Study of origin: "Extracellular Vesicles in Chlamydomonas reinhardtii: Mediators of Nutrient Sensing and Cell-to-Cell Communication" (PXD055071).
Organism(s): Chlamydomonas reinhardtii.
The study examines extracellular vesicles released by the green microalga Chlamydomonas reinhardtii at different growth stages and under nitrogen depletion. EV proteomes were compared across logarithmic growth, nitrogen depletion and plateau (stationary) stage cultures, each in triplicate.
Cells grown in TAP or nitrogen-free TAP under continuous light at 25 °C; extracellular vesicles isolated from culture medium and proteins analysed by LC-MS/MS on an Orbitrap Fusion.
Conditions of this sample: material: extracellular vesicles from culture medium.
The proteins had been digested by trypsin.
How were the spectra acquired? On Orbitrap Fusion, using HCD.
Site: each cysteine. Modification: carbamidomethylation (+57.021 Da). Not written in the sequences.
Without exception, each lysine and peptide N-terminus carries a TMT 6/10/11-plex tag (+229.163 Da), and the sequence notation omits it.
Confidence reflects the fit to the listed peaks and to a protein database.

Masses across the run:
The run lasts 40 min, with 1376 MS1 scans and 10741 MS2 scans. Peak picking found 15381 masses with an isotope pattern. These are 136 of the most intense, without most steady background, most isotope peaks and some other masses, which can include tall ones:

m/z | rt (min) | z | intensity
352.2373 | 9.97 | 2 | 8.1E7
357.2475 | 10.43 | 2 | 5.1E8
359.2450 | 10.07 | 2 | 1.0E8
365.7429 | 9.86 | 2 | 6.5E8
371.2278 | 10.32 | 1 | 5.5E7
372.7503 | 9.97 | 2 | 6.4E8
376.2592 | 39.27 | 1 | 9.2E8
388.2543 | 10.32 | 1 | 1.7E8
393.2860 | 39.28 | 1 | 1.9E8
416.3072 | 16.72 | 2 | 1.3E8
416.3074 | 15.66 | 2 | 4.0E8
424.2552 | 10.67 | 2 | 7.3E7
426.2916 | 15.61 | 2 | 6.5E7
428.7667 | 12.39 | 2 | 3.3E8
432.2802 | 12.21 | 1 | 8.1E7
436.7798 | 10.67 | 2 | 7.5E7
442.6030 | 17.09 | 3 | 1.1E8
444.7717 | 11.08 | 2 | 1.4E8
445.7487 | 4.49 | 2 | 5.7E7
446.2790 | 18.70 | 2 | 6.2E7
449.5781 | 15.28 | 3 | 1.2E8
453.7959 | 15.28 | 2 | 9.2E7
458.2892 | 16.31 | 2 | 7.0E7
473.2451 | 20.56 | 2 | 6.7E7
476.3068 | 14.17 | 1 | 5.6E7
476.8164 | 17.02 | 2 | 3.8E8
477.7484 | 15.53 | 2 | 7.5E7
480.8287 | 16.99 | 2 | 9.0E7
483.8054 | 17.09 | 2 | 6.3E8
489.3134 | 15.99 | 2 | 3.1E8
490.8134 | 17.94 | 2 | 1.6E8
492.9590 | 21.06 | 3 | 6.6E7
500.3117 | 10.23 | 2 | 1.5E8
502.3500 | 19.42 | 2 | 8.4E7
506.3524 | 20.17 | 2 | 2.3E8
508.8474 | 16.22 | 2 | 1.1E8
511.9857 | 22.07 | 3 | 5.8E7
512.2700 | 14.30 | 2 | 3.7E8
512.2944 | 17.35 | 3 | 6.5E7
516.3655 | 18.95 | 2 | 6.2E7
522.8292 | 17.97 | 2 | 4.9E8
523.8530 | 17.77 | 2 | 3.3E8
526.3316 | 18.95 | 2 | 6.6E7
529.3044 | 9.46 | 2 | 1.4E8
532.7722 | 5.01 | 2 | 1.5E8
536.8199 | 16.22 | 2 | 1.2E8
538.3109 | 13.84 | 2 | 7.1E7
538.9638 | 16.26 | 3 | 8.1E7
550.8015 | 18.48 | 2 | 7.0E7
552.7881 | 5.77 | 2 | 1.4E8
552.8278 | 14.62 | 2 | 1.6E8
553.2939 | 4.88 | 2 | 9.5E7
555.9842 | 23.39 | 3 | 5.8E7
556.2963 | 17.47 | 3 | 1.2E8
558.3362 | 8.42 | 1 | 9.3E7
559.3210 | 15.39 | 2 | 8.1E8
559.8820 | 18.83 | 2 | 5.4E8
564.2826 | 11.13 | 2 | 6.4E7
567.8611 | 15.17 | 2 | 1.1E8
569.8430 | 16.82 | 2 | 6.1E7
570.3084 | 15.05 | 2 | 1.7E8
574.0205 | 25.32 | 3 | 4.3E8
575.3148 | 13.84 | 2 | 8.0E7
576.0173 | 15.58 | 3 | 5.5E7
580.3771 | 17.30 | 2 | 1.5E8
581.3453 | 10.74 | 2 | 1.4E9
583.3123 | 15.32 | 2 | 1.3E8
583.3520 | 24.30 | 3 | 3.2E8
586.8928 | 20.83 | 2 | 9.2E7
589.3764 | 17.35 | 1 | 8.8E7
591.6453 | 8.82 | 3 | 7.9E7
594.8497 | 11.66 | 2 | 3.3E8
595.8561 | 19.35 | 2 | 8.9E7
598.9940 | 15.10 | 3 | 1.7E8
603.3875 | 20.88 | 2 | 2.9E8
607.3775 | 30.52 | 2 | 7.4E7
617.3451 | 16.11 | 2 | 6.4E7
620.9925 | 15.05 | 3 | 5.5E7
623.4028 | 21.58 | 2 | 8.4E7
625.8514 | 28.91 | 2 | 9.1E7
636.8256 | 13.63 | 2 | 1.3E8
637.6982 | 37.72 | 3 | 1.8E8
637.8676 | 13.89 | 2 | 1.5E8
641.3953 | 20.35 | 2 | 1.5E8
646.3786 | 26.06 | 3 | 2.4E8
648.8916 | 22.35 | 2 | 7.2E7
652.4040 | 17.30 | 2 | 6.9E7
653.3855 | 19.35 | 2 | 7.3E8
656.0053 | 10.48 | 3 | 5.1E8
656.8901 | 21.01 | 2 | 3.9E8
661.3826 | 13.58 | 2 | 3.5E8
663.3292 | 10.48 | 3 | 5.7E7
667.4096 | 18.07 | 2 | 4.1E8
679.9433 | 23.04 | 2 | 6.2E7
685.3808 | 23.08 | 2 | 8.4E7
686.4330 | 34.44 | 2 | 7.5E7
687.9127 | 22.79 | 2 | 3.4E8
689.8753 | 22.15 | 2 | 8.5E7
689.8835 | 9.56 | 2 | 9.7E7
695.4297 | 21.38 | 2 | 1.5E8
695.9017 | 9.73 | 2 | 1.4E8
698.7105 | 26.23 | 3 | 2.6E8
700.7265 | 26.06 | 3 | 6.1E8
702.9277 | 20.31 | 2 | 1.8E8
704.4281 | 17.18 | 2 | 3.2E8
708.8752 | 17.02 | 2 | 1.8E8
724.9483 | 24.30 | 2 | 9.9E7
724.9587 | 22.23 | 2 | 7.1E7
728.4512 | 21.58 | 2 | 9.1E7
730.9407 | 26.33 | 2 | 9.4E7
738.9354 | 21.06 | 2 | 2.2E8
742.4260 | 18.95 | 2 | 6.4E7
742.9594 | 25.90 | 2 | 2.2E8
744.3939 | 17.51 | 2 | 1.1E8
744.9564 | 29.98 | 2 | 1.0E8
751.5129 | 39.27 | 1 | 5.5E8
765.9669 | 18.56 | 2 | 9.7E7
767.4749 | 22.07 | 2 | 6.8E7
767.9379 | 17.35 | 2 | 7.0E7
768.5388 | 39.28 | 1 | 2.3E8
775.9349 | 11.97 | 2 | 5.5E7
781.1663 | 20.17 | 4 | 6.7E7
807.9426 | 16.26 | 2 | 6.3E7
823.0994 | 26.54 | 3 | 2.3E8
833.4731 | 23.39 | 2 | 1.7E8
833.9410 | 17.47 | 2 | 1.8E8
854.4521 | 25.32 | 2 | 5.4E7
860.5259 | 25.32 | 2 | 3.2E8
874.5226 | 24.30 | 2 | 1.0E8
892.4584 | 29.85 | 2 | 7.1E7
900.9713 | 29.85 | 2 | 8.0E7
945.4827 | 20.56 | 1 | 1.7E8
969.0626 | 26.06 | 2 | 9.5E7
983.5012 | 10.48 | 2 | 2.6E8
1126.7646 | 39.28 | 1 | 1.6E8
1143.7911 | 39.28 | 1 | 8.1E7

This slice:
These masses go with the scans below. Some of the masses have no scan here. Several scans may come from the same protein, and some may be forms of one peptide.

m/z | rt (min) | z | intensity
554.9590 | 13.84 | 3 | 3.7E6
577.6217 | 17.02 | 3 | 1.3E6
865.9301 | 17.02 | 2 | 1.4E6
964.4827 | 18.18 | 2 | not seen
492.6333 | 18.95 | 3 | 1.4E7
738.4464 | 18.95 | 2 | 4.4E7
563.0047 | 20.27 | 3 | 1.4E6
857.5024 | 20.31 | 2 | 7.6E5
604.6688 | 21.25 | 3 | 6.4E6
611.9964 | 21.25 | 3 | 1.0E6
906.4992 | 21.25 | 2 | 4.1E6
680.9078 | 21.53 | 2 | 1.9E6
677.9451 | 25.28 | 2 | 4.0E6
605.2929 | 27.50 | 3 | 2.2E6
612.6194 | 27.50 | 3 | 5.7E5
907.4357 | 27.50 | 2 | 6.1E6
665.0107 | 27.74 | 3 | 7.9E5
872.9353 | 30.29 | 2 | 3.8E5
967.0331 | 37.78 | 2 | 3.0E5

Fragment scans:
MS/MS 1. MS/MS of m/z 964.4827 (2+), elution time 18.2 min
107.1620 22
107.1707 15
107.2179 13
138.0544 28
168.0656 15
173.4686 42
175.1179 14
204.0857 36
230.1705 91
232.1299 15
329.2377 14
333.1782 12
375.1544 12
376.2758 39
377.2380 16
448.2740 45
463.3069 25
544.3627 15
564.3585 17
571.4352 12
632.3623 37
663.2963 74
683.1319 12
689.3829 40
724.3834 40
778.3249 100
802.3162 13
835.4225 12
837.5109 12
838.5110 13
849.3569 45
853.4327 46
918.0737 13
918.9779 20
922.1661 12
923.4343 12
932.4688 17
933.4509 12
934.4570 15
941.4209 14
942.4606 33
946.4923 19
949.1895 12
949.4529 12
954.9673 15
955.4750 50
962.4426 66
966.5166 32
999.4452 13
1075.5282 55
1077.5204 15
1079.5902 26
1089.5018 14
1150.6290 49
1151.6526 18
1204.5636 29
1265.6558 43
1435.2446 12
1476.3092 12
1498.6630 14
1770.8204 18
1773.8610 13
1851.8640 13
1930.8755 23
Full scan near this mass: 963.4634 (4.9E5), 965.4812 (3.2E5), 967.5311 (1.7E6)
Top hit: GTCDDALIECTSK
Confidence: 99%
Annotated peaks:
778.3249,b5
230.1705,whole tag
663.2963,b4
962.4426,b7
1075.5282,b8
955.4750,prec-H2O 2+
1150.6290,y8
853.4327,y5
849.3569,b6
1265.6558,y9
724.3834,y4
376.2758,y1
966.5166,y6
1204.5636,b9
1079.5902,y7
463.3069,y2
564.3585,y3
835.4225,y5-H2O

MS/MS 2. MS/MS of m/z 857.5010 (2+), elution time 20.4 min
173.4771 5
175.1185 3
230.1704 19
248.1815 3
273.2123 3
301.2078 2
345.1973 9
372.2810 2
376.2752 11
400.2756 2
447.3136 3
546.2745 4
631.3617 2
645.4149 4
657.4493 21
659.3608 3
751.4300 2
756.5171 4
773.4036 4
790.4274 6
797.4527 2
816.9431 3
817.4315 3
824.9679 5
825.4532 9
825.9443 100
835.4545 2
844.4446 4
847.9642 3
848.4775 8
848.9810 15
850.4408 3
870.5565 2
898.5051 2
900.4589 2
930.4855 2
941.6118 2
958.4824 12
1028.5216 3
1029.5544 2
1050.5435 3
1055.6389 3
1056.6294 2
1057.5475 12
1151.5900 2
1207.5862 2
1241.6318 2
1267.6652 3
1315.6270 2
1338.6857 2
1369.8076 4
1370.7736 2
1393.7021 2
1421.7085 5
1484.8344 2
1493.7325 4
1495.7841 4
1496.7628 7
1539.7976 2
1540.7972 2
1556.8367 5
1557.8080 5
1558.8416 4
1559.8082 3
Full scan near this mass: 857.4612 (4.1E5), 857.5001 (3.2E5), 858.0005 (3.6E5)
Top hit: N(deam)SNINANVPLAK
Confidence: 99%
Annotated peaks:
657.4493,y4
230.1704,whole tag
848.9810,prec-NH3 2+
1057.5475,b8
958.4824,b7
376.2752,y1
345.1973,b1
848.4775,prec-H2O 2+
756.5171,y5
1369.8076,y11
773.4036,b5
546.2745,b3
844.4446,b6
1055.6389,y8
447.3136,y2
659.3608,b4
1267.6652,b10
870.5565,y6
631.3617,a4
1029.5544,a8
930.4855,a7
941.6118,y7

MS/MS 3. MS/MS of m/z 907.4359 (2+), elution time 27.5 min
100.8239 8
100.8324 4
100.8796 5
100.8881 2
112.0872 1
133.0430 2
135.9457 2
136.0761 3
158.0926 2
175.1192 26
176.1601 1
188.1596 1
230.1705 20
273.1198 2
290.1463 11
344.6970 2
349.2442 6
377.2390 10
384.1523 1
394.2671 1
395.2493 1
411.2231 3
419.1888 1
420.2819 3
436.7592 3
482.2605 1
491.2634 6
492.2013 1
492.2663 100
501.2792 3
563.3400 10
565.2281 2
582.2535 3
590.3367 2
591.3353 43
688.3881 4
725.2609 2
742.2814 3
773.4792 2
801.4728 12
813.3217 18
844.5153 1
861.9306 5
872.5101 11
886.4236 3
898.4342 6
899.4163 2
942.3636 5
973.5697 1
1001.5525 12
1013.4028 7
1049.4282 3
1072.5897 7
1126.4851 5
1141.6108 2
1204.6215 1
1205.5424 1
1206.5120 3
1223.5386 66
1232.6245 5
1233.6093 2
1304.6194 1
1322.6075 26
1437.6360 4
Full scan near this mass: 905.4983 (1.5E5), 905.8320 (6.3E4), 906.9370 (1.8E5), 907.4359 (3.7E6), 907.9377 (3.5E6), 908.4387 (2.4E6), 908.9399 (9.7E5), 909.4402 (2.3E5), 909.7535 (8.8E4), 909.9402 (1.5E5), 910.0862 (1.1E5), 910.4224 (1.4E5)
Top hit: FDVPLAEACYEDR
Confidence: 99%
Annotated peaks:
492.2663,b2
1223.5386,y10
591.3353,b3
1322.6075,y11
175.1192,y1
230.1705,whole tag
813.3217,y6
1001.5525,b7
801.4728,b5
290.1463,y2
872.5101,b6
563.3400,a3
377.2390,b1
1013.4028,y8
1072.5897,b8
349.2442,a1
898.4342,prec-H2O 2+
942.3636,y7
1126.4851,y9
1232.6245,b9
688.3881,b4
1437.6360,y12
1206.5120,y10-NH3
136.0761,imm(Y)
582.2535,y4
742.2814,y5
411.2231,internal PLAE
273.1198,y2-NH3
725.2609,y5-NH3
565.2281,y4-NH3
773.4792,a5
158.0926,y1-NH3
133.0430,imm(C(cam))
482.2605,internal PLAEA
419.1888,y3
844.5153,a6
112.0872,imm(R-NH3)
1204.6215,a9

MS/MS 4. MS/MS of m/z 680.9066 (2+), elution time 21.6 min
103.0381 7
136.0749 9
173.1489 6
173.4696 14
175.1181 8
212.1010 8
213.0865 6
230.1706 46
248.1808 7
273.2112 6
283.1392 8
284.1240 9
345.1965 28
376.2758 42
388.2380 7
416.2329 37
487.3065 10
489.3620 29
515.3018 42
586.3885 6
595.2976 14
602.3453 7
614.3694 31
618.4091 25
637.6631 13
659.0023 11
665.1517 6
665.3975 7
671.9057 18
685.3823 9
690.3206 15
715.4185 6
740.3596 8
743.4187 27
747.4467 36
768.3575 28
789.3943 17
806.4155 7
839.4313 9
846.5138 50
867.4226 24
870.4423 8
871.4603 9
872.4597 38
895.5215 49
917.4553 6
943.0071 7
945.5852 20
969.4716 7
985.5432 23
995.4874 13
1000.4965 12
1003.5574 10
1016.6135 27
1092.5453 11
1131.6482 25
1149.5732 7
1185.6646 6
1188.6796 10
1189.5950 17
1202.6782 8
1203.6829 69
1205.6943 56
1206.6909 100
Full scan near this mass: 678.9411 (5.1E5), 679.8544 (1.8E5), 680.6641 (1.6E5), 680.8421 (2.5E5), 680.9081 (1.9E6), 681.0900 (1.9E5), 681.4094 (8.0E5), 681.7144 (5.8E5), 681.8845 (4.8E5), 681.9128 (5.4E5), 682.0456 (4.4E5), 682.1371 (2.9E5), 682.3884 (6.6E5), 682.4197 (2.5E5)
Top hit: DAVVEELK
Confidence: 99%
Annotated peaks:
846.5138,y5
230.1706,whole tag
515.3018,b3
376.2758,y1
872.4597,b6
416.2329,b2
747.4467,y4
614.3694,b4
489.3620,y2
345.1965,b1
1016.6135,y7
743.4187,b5
618.4091,y3
985.5432,b7
945.5852,y6
671.9057,prec-H2O 2+
487.3065,a3
388.2380,a2
715.4185,a5

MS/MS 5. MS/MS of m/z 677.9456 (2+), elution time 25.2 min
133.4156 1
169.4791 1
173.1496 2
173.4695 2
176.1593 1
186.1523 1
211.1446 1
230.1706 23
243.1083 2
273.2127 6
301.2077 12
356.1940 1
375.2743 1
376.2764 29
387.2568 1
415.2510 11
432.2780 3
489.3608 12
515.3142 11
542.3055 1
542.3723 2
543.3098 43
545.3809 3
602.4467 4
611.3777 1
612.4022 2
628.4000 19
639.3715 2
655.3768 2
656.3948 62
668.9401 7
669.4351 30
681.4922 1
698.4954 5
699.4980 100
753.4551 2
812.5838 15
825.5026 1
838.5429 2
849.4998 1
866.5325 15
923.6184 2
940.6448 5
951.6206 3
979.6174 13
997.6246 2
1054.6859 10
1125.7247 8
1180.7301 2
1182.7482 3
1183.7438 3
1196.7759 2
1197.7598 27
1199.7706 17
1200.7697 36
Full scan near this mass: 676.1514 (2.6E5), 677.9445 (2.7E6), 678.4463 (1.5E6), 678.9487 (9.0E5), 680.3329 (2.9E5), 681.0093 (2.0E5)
Top hit: ANQLPLIK
Confidence: 99%
Annotated peaks:
699.4980,y4
656.3948,b4
543.3098,b3
669.4351,prec-NH3 2+
376.2764,y1
230.1706,whole tag
628.4000,a4
812.5838,y5
866.5325,b6
979.6174,b7
489.3608,y2
301.2077,b1
515.3142,a3
415.2510,b2
1054.6859,y7
668.9401,prec-H2O 2+
273.2127,a1
940.6448,y6
602.4467,y3
951.6206,a7
838.5429,a6
753.4551,b5
923.6184,y6-NH3
243.1083,internal NQ
639.3715,b4-NH3
387.2568,a2
211.1446,internal LP
356.1940,internal NQL
849.4998,b6-NH3
681.4922,y4-H2O

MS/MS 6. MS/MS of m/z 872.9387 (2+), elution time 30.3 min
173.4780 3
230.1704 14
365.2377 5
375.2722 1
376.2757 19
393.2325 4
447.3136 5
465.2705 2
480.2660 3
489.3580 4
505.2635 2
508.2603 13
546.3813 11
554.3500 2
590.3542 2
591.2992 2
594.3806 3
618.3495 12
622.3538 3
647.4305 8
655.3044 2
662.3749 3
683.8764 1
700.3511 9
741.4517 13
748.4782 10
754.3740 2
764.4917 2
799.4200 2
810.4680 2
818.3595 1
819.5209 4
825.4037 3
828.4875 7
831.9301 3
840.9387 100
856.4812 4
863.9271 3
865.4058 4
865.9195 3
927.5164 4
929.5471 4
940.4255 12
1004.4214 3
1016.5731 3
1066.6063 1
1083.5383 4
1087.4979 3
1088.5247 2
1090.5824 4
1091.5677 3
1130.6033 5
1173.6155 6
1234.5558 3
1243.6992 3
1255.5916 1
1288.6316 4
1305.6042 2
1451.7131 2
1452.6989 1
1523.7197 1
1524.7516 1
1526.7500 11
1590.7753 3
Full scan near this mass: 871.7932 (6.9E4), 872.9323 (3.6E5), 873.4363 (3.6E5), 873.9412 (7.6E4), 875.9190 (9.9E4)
Top hit: YDM(ox)YADFFAK
Confidence: 99%
Annotated peaks:
840.9387,prec-CH4SO 2+
376.2757,y1
230.1704,whole tag
508.2603,b2
741.4517,y4
940.4255,b6-CH4SO
1173.6155,y8-CH4SO
447.3136,y2
365.2377,a1
393.2325,b1
927.5164,y6
1090.5824,y7
856.4812,y5
1004.4214,b6
594.3806,y3
1087.4979,b7-CH4SO
480.2660,a2
1234.5558,b8-CH4SO
825.4037,b5-CH4SO
863.9271,prec-H2O 2+
1305.6042,b9-CH4SO
591.2992,b3-CH4SO
655.3044,b3
818.3595,b4

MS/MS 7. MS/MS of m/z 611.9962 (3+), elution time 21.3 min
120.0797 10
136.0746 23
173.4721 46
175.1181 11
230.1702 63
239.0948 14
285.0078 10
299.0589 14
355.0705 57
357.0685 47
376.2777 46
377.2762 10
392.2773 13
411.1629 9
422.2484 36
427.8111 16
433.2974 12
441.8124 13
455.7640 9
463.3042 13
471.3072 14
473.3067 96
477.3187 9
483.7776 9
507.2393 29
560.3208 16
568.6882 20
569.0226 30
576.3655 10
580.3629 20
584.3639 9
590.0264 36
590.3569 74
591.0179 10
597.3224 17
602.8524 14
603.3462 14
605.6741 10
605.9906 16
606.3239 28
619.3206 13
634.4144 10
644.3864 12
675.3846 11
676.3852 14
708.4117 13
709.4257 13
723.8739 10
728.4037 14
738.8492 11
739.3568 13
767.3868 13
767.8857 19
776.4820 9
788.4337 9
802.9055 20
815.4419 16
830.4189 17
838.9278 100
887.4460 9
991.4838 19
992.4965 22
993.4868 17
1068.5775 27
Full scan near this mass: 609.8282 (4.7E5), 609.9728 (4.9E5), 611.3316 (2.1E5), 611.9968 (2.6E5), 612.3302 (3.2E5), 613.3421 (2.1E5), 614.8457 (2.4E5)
Top hit: not identified

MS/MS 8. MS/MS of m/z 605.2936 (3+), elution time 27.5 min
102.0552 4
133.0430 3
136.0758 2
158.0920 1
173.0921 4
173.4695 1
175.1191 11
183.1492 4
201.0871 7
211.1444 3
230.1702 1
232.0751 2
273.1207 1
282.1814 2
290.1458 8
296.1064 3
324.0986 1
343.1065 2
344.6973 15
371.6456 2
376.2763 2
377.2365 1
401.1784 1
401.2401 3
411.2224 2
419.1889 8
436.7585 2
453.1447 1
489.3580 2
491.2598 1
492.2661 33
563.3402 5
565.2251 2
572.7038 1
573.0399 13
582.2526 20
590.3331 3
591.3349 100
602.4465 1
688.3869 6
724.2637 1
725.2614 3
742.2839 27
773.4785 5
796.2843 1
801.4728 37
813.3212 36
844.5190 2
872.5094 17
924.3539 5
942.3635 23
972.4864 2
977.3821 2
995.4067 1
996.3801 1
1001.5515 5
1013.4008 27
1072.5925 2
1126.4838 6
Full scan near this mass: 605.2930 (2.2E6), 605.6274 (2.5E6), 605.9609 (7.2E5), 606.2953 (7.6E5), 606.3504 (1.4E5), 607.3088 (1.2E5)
The same neutral mass as scan 3, in a different charge state and at about the same time. Recurring here: that scan's y2, y3, y4, y5, y6, y7, y8 and y9.
Top hit: FDVPLAEACYEDR
Confidence: 99%
Annotated peaks:
591.3349,b3
801.4728,b5
813.3212,y6
492.2661,b2
1013.4008,y8
742.2839,y5
942.3635,y7
582.2526,y4
872.5094,b6
175.1191,y1
419.1889,y3
290.1458,y2
201.0871,internal AE
688.3869,b4
1126.4838,y9
563.3402,a3
1001.5515,b7
773.4785,a5
924.3539,y7-H2O
183.1492,internal PL-CO
102.0552,imm(E)
173.0921,internal AE-CO
133.0430,imm(C(cam))
725.2614,y5-NH3
211.1444,internal PL
371.6456,y5 2+
136.0758,imm(Y)
282.1814,internal PLA
232.0751,internal AC
1072.5925,b8
565.2251,y4-NH3
411.2224,internal PLAE
844.5190,a6
377.2365,b1
230.1702,whole tag
401.1784,y3-H2O
273.1207,y2-NH3
158.0920,y1-NH3
453.1447,internal CYE
996.3801,y8-NH3

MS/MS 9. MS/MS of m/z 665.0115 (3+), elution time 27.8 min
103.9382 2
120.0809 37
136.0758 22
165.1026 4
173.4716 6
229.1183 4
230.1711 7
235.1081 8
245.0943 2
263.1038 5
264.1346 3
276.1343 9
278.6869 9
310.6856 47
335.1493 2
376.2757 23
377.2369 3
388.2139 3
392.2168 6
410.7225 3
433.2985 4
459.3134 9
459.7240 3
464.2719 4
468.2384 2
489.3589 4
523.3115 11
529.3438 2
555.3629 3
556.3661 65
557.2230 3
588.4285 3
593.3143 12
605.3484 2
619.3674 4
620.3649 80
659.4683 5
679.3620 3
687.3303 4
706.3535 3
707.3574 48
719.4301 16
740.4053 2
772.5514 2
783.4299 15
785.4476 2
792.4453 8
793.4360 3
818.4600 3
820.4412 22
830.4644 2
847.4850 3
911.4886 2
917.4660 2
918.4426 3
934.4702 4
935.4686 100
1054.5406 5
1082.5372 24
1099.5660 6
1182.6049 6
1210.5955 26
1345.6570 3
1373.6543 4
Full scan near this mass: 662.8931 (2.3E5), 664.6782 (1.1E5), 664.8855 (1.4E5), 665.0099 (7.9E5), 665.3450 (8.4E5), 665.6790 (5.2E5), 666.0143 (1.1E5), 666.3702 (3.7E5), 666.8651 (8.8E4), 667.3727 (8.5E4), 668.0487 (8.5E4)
Top hit: FSENIDFQYPM(ox)K
Confidence: 99%
Annotated peaks:
935.4686,b6
620.3649,y3
556.3661,y3-CH4SO
707.3574,b4
310.6856,y3 2+
120.0809,imm(F)
1210.5955,b8
1082.5372,b7
376.2757,y1
820.4412,b5
136.0758,imm(Y)
719.4301,y4-CH4SO
783.4299,y4
593.3143,b3
523.3115,y2
276.1343,internal FQ
459.3134,y2-CH4SO
278.6869,y3-CH4SO 2+
792.4453,a5
235.1081,internal DF-CO
230.1711,whole tag
392.2168,y4 2+
1182.6049,a8
1054.5406,a7
263.1038,internal DF
464.2719,b2
1373.6543,b9
229.1183,internal ID
918.4426,b6-NH3
679.3620,a4
377.2369,b1
847.4850,y5-CH4SO
1345.6570,a9
911.4886,y5
245.0943,internal PM(ox)
917.4660,b6-H2O

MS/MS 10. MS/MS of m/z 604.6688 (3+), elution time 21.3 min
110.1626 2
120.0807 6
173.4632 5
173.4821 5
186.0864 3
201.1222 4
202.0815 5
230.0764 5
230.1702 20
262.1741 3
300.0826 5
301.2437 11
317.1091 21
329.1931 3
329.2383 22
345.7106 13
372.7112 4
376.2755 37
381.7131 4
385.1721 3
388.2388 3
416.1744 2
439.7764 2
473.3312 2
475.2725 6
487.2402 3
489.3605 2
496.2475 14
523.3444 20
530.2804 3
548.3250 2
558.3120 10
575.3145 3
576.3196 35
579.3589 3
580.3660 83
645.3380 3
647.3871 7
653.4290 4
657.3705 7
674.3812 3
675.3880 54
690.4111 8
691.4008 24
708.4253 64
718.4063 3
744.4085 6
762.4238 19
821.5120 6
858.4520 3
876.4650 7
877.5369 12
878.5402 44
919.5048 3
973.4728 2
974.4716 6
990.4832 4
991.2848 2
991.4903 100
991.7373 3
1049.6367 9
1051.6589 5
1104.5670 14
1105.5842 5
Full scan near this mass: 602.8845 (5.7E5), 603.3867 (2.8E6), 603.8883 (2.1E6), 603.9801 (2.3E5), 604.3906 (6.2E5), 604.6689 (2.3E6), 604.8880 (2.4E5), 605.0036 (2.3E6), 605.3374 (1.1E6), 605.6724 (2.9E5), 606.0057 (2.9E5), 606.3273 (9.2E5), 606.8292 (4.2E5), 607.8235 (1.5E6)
Top hit: ASSTVSNDIQGFK
Confidence: 99%
Annotated peaks:
991.4903,b8
580.3660,y3
708.4253,y4
675.3880,b5
376.2755,y1
576.3196,b4
691.4008,y4-NH3
317.1091,internal SND
230.1702,whole tag
523.3444,y2
762.4238,b6
1104.5670,b9
558.3120,b4-H2O
690.4111,y4-H2O
876.4650,b7
657.3705,b5-H2O
821.5120,y5
120.0807,imm(F)
974.4716,b8-NH3
475.2725,b3
744.4085,b6-H2O
202.0815,internal SN
230.0764,internal ND
201.1222,internal TV
262.1741,y2 2+
388.2388,b2
858.4520,b7-H2O
919.5048,y6-NH3
186.0864,internal QG
973.4728,b8-H2O
548.3250,a4

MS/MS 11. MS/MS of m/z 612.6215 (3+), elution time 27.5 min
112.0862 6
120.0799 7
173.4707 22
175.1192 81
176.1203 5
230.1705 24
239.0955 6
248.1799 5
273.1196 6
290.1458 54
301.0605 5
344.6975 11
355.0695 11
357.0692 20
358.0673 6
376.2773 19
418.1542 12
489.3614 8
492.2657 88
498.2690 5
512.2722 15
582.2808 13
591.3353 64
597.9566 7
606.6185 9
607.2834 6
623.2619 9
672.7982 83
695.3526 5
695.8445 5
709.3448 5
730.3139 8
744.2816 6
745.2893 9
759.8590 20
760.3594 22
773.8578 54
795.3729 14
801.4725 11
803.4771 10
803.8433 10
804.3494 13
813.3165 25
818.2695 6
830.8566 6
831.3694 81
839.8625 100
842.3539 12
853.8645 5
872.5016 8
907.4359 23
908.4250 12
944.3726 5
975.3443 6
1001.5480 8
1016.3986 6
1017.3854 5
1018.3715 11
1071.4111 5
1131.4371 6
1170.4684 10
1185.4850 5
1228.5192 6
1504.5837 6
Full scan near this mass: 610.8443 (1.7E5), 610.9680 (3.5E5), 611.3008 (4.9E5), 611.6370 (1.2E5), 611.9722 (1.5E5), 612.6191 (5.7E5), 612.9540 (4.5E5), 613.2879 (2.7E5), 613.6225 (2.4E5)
Compared with scan 8, the neutral mass is about 21.98 Da heavier. Recurring here: scan 8's b2, b3, b5, b6, y1, y2 and y6.
Top hit: FDVPLAEACYEDR + a sodium ion in place of a proton (+21.982 Da) (site open)
Confidence: 90%
Annotated peaks:
492.2657,b2
672.7982,y11 2+
175.1192,y1
591.3353,b3
290.1458,y2
813.3165,y6
230.1705,whole tag
801.4725,b5
623.2619,y10 2+
606.6185,prec-H2O 3+
730.3139,y12 2+
872.5016,b6
120.0799,imm(F)
112.0862,imm(R-NH3)
1131.4371,y9-NH3
273.1196,y2-NH3
176.1203,y1 isotope

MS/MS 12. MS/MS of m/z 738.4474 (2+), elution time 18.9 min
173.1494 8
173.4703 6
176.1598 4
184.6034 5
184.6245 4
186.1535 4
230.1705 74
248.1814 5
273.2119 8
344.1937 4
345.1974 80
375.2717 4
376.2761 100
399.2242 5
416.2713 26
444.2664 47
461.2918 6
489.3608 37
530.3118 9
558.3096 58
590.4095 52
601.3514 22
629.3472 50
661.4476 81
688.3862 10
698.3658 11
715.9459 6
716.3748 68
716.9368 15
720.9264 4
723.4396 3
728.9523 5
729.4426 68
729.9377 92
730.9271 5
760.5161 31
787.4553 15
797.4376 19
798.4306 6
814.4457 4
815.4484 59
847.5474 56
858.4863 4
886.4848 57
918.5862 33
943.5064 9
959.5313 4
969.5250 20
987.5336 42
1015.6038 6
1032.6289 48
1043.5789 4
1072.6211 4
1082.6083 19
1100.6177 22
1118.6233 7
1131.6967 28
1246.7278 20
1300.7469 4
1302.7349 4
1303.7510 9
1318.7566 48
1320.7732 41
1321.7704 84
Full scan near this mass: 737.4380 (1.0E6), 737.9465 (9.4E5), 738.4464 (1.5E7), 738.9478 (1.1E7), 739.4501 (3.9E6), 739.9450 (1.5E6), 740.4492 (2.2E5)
Top hit: DVNASVATIK
Confidence: 99%
Annotated peaks:
376.2761,y1
729.9377,prec-NH3 2+
661.4476,y4
345.1974,b1
230.1705,whole tag
729.4426,prec-H2O 2+
716.3748,b5
815.4484,b6
558.3096,b3
886.4848,b7
847.5474,y6
590.4095,y3
629.3472,b4
1032.6289,y8
444.2664,b2
987.5336,b8
489.3608,y2
918.5862,y7
760.5161,y5
1131.6967,y9
416.2713,a2
1100.6177,b9
601.3514,a4
969.5250,b8-H2O
797.4376,b6-H2O
1082.6083,b9-H2O
787.4553,a6
698.3658,b5-H2O
688.3862,a5
530.3118,a3
1015.6038,y8-NH3
858.4863,a7
1072.6211,a9

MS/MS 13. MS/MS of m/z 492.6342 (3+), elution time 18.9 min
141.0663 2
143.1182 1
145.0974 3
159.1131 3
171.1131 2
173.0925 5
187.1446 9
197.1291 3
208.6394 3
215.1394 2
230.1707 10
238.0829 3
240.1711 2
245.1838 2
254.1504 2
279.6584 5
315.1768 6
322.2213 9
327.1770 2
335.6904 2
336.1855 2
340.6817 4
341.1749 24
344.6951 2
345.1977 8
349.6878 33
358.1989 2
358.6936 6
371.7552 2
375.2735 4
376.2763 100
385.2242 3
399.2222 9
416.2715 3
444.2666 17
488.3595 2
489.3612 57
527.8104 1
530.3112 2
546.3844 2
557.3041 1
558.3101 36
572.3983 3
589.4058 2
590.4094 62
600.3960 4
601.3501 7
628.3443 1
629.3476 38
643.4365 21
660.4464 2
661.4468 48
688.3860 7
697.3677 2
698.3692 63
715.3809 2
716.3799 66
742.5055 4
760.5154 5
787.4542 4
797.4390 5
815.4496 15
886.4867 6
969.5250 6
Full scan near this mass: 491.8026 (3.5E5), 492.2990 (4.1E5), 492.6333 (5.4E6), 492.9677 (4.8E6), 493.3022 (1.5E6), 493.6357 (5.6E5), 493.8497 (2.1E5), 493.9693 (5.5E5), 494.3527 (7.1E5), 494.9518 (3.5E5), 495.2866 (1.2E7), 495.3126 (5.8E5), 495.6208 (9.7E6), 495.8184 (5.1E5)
Same neutral mass as scan 12, in a different charge state and at about the same time. The peaks in common include that scan's b5, b6, b7, y1, y2, y3, y4 and y5.
Top hit: DVNASVATIK
Confidence: 99%
Annotated peaks:
376.2763,y1
716.3799,b5
698.3692,b5-H2O
590.4094,y3
489.3612,y2
661.4468,y4
629.3476,b4
558.3101,b3
643.4365,y4-H2O
444.2666,b2
815.4496,b6
230.1707,whole tag
187.1446,internal TI-CO
322.2213,y4-H2O 2+
345.1977,b1
601.3501,a4
688.3860,a5
886.4867,b7
969.5250,b8-H2O
797.4390,b6-H2O
173.0925,internal AT
760.5154,y5
742.5055,y5-H2O
787.4542,a6
145.0974,internal AT-CO
572.3983,y3-H2O
197.1291,internal TI-H2O
416.2715,a2
245.1838,y2 2+
371.7552,y5-H2O 2+
171.1131,internal VA
215.1394,internal TI
530.3112,a3
143.1182,internal VA-CO

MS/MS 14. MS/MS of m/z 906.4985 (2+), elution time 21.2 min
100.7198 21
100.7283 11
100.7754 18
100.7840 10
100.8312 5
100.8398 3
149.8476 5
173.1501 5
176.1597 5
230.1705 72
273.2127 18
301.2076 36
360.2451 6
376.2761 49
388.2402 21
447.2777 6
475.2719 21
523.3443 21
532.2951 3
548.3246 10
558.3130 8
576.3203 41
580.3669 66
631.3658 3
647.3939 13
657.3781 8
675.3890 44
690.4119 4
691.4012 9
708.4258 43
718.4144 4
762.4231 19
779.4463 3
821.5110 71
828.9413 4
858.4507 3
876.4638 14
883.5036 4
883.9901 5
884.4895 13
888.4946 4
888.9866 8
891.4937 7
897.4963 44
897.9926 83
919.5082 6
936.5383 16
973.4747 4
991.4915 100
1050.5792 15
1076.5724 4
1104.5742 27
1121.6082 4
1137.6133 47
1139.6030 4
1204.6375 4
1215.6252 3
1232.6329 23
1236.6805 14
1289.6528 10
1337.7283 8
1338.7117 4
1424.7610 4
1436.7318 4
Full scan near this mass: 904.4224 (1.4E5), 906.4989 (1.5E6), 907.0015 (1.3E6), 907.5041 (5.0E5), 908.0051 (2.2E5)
Same neutral mass as scan 10, in a different charge state and at about the same time. Recurring here: scan 10's b7, b8, b9, y1, y2, y3, y4 and y5.
Top hit: ASSTVSNDIQGFK
Confidence: 99%
Annotated peaks:
991.4915,b8
897.9926,prec-NH3 2+
230.1705,whole tag
821.5110,y5
580.3669,y3
376.2761,y1
1137.6133,y8
675.3890,b5
897.4963,prec-H2O 2+
708.4258,y4
576.3203,b4
301.2076,b1
1104.5742,b9
1232.6329,b10
388.2402,b2
475.2719,b3
523.3443,y2
762.4231,b6
273.2127,a1
936.5383,y6
1050.5792,y7
876.4638,b7
1236.6805,y9
647.3939,a5
548.3246,a4
1289.6528,b11
691.4012,y4-NH3
1337.7283,y10
558.3130,b4-H2O
657.3781,b5-H2O
360.2451,a2
919.5082,y6-NH3
447.2777,a3
973.4747,b8-H2O
690.4119,y4-H2O
1424.7610,y11
1436.7318,b12
1204.6375,a10
858.4507,b7-H2O

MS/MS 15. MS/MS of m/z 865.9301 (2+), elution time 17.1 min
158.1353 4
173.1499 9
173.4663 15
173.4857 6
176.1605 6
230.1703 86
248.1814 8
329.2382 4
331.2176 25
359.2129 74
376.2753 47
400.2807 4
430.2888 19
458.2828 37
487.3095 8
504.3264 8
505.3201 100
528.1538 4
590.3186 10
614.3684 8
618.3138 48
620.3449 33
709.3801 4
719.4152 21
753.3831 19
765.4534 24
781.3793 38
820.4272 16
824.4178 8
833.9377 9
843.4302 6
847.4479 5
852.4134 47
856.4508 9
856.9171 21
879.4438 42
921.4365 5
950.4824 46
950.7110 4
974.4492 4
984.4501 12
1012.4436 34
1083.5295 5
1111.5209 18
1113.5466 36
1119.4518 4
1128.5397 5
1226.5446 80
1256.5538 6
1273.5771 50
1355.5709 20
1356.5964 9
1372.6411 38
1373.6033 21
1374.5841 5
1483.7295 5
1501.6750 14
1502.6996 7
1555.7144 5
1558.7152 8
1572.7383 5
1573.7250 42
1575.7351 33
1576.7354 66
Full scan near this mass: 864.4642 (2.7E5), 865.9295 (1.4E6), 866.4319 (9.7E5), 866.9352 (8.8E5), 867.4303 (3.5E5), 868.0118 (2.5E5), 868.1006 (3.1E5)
Top hit: EVCYACVDEK
Confidence: 99%
Annotated peaks:
505.3201,y2
230.1703,whole tag
1226.5446,b8
359.2129,b1
1273.5771,y8
618.3138,b3
376.2753,y1
852.4134,b5
950.4824,y6
879.4438,y5
781.3793,b4
1372.6411,y9
458.2828,b2
1113.5466,y7
1012.4436,b6
620.3449,y3
331.2176,a1
719.4152,y4
856.9171,prec-H2O 2+
1355.5709,b9
753.3831,a4
430.2888,a2
1111.5209,b7
984.4501,a6
590.3186,a3
824.4178,a5
487.3095,y2-H2O
1256.5538,y8-NH3

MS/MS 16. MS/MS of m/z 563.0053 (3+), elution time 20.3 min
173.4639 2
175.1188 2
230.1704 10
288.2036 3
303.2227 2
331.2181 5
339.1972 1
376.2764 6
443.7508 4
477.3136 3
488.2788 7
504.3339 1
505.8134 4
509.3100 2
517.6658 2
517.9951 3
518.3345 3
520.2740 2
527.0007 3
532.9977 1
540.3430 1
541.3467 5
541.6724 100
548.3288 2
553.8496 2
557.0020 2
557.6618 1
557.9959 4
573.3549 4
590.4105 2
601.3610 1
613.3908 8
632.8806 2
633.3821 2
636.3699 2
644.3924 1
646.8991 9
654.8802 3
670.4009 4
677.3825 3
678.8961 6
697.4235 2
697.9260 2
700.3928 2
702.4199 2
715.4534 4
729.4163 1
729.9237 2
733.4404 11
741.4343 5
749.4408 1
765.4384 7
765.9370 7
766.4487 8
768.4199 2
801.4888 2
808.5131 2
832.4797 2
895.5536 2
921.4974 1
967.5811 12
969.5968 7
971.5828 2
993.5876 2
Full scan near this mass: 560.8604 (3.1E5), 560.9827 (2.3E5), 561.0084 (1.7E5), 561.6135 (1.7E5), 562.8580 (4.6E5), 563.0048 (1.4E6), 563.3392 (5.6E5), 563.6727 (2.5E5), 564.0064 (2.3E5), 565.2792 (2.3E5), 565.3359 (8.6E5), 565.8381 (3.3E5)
Top hit: TPLEALRPGM(ox)K
Confidence: 90%
Annotated peaks:
541.6724,prec-CH4SO 3+
230.1704,whole tag
646.8991,y10-CH4SO 2+
613.3908,y4-CH4SO
376.2764,y1
678.8961,y10 2+
541.3467,b3
741.4343,b5
331.2181,b1
670.4009,b4
505.8134,b7 2+
677.3825,y4
557.0020,prec-H2O 3+
509.3100,y7 2+
993.5876,b7-NH3
303.2227,a1
339.1972,y4 2+

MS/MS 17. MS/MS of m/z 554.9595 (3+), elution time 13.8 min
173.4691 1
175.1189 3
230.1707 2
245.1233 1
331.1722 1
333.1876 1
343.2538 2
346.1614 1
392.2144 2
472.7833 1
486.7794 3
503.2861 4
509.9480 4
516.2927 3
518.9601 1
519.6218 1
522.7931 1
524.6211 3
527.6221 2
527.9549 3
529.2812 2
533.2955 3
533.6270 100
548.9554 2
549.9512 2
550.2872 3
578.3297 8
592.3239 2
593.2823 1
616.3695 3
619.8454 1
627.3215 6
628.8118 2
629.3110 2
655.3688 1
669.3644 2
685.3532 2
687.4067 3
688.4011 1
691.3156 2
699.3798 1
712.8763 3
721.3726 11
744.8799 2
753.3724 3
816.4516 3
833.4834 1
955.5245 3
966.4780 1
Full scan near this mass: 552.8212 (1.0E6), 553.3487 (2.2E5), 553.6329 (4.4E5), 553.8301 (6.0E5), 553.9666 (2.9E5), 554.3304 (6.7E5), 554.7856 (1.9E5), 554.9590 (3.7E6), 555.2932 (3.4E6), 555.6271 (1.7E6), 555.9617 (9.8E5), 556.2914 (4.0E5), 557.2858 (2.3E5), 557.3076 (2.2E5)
Top hit: LCLAERPNM(ox)ASR
Confidence: 99%
Annotated peaks:
533.6270,prec-CH4SO 3+
627.3215,y6-CH4SO
503.2861,b2
486.7794,b6 2+
175.1189,y1
616.3695,b3
687.4067,b4
816.4516,b5
955.5245,b6-NH3
691.3156,y6
230.1707,whole tag
548.9554,prec-H2O 3+
744.8799,b11 2+
343.2538,b1
592.3239,b8 2+
346.1614,y6 2+
245.1233,y2-NH3
333.1876,y3

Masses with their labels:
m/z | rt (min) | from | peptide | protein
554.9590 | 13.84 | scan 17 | LCLAERPNM(ox)ASR | Golgi apparatus protein 1 (A0A2K3D2H8)
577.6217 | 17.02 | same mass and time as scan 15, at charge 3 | EVCYACVDEK | Clathrin heavy chain (A0A2K3E2B8)
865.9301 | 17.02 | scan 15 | EVCYACVDEK | Clathrin heavy chain (A0A2K3E2B8)
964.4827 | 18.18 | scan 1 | GTCDDALIECTSK | Clathrin heavy chain (A0A2K3E2B8)
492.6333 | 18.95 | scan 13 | DVNASVATIK | TUBA1 (or a close relative)
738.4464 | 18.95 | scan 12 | DVNASVATIK | TUBA1 (or a close relative)
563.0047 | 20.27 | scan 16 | TPLEALRPGM(ox)K | Ribosomal protein S1 homologue (Q70DX8)
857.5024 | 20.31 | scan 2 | N(deam)SNINANVPLAK | Golgi apparatus protein 1 (A0A2K3D2H8)
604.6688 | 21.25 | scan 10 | ASSTVSNDIQGFK | Ribosomal protein S1 homologue (Q70DX8)
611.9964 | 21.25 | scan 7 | not assigned | -
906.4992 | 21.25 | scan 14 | ASSTVSNDIQGFK | Ribosomal protein S1 homologue (Q70DX8)
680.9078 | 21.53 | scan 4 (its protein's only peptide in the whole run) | DAVVEELK | 4-hydroxy-tetrahydrodipicolinate reductase (A0A2K3CYH1) (rests on one peptide)
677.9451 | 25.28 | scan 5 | ANQLPLIK | Clathrin heavy chain (A0A2K3E2B8)
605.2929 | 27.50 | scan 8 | FDVPLAEACYEDR | Golgi apparatus protein 1 (A0A2K3D2H8)
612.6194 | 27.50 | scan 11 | FDVPLAEACYEDR + a sodium ion in place of a proton (+21.982 Da) (site open) | Golgi apparatus protein 1 (A0A2K3D2H8)
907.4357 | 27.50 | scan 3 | FDVPLAEACYEDR | Golgi apparatus protein 1 (A0A2K3D2H8)
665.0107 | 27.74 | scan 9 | FSENIDFQYPM(ox)K | Golgi apparatus protein 1 (A0A2K3D2H8)
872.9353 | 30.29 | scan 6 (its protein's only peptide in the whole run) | YDM(ox)YADFFAK | Beta-ureidopropionase (A8HPY4) (rests on one peptide)
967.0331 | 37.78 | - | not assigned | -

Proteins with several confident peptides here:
- Scans 1, 5 and 15: 3 peptides of Clathrin heavy chain (CHLRE_02g101400v5, A0A2K3E2B8). These scans cover residues 935-947, 1266-1275 and 1453-1460 of its 1711 residues.
- Scans 2, 3, 8, 9, 11 and 17: 4 peptides of Golgi apparatus protein 1 (CHLRE_12g512000v5, A0A2K3D2H8). These scans cover residues 315-326, 562-574, 614-625 and 939-950 of its 1094 residues.
- Scans 10, 14 and 16: 2 peptides of Ribosomal protein S1 homologue (S1, Q70DX8). These scans cover residues 180-190 and 297-309 of its 436 residues.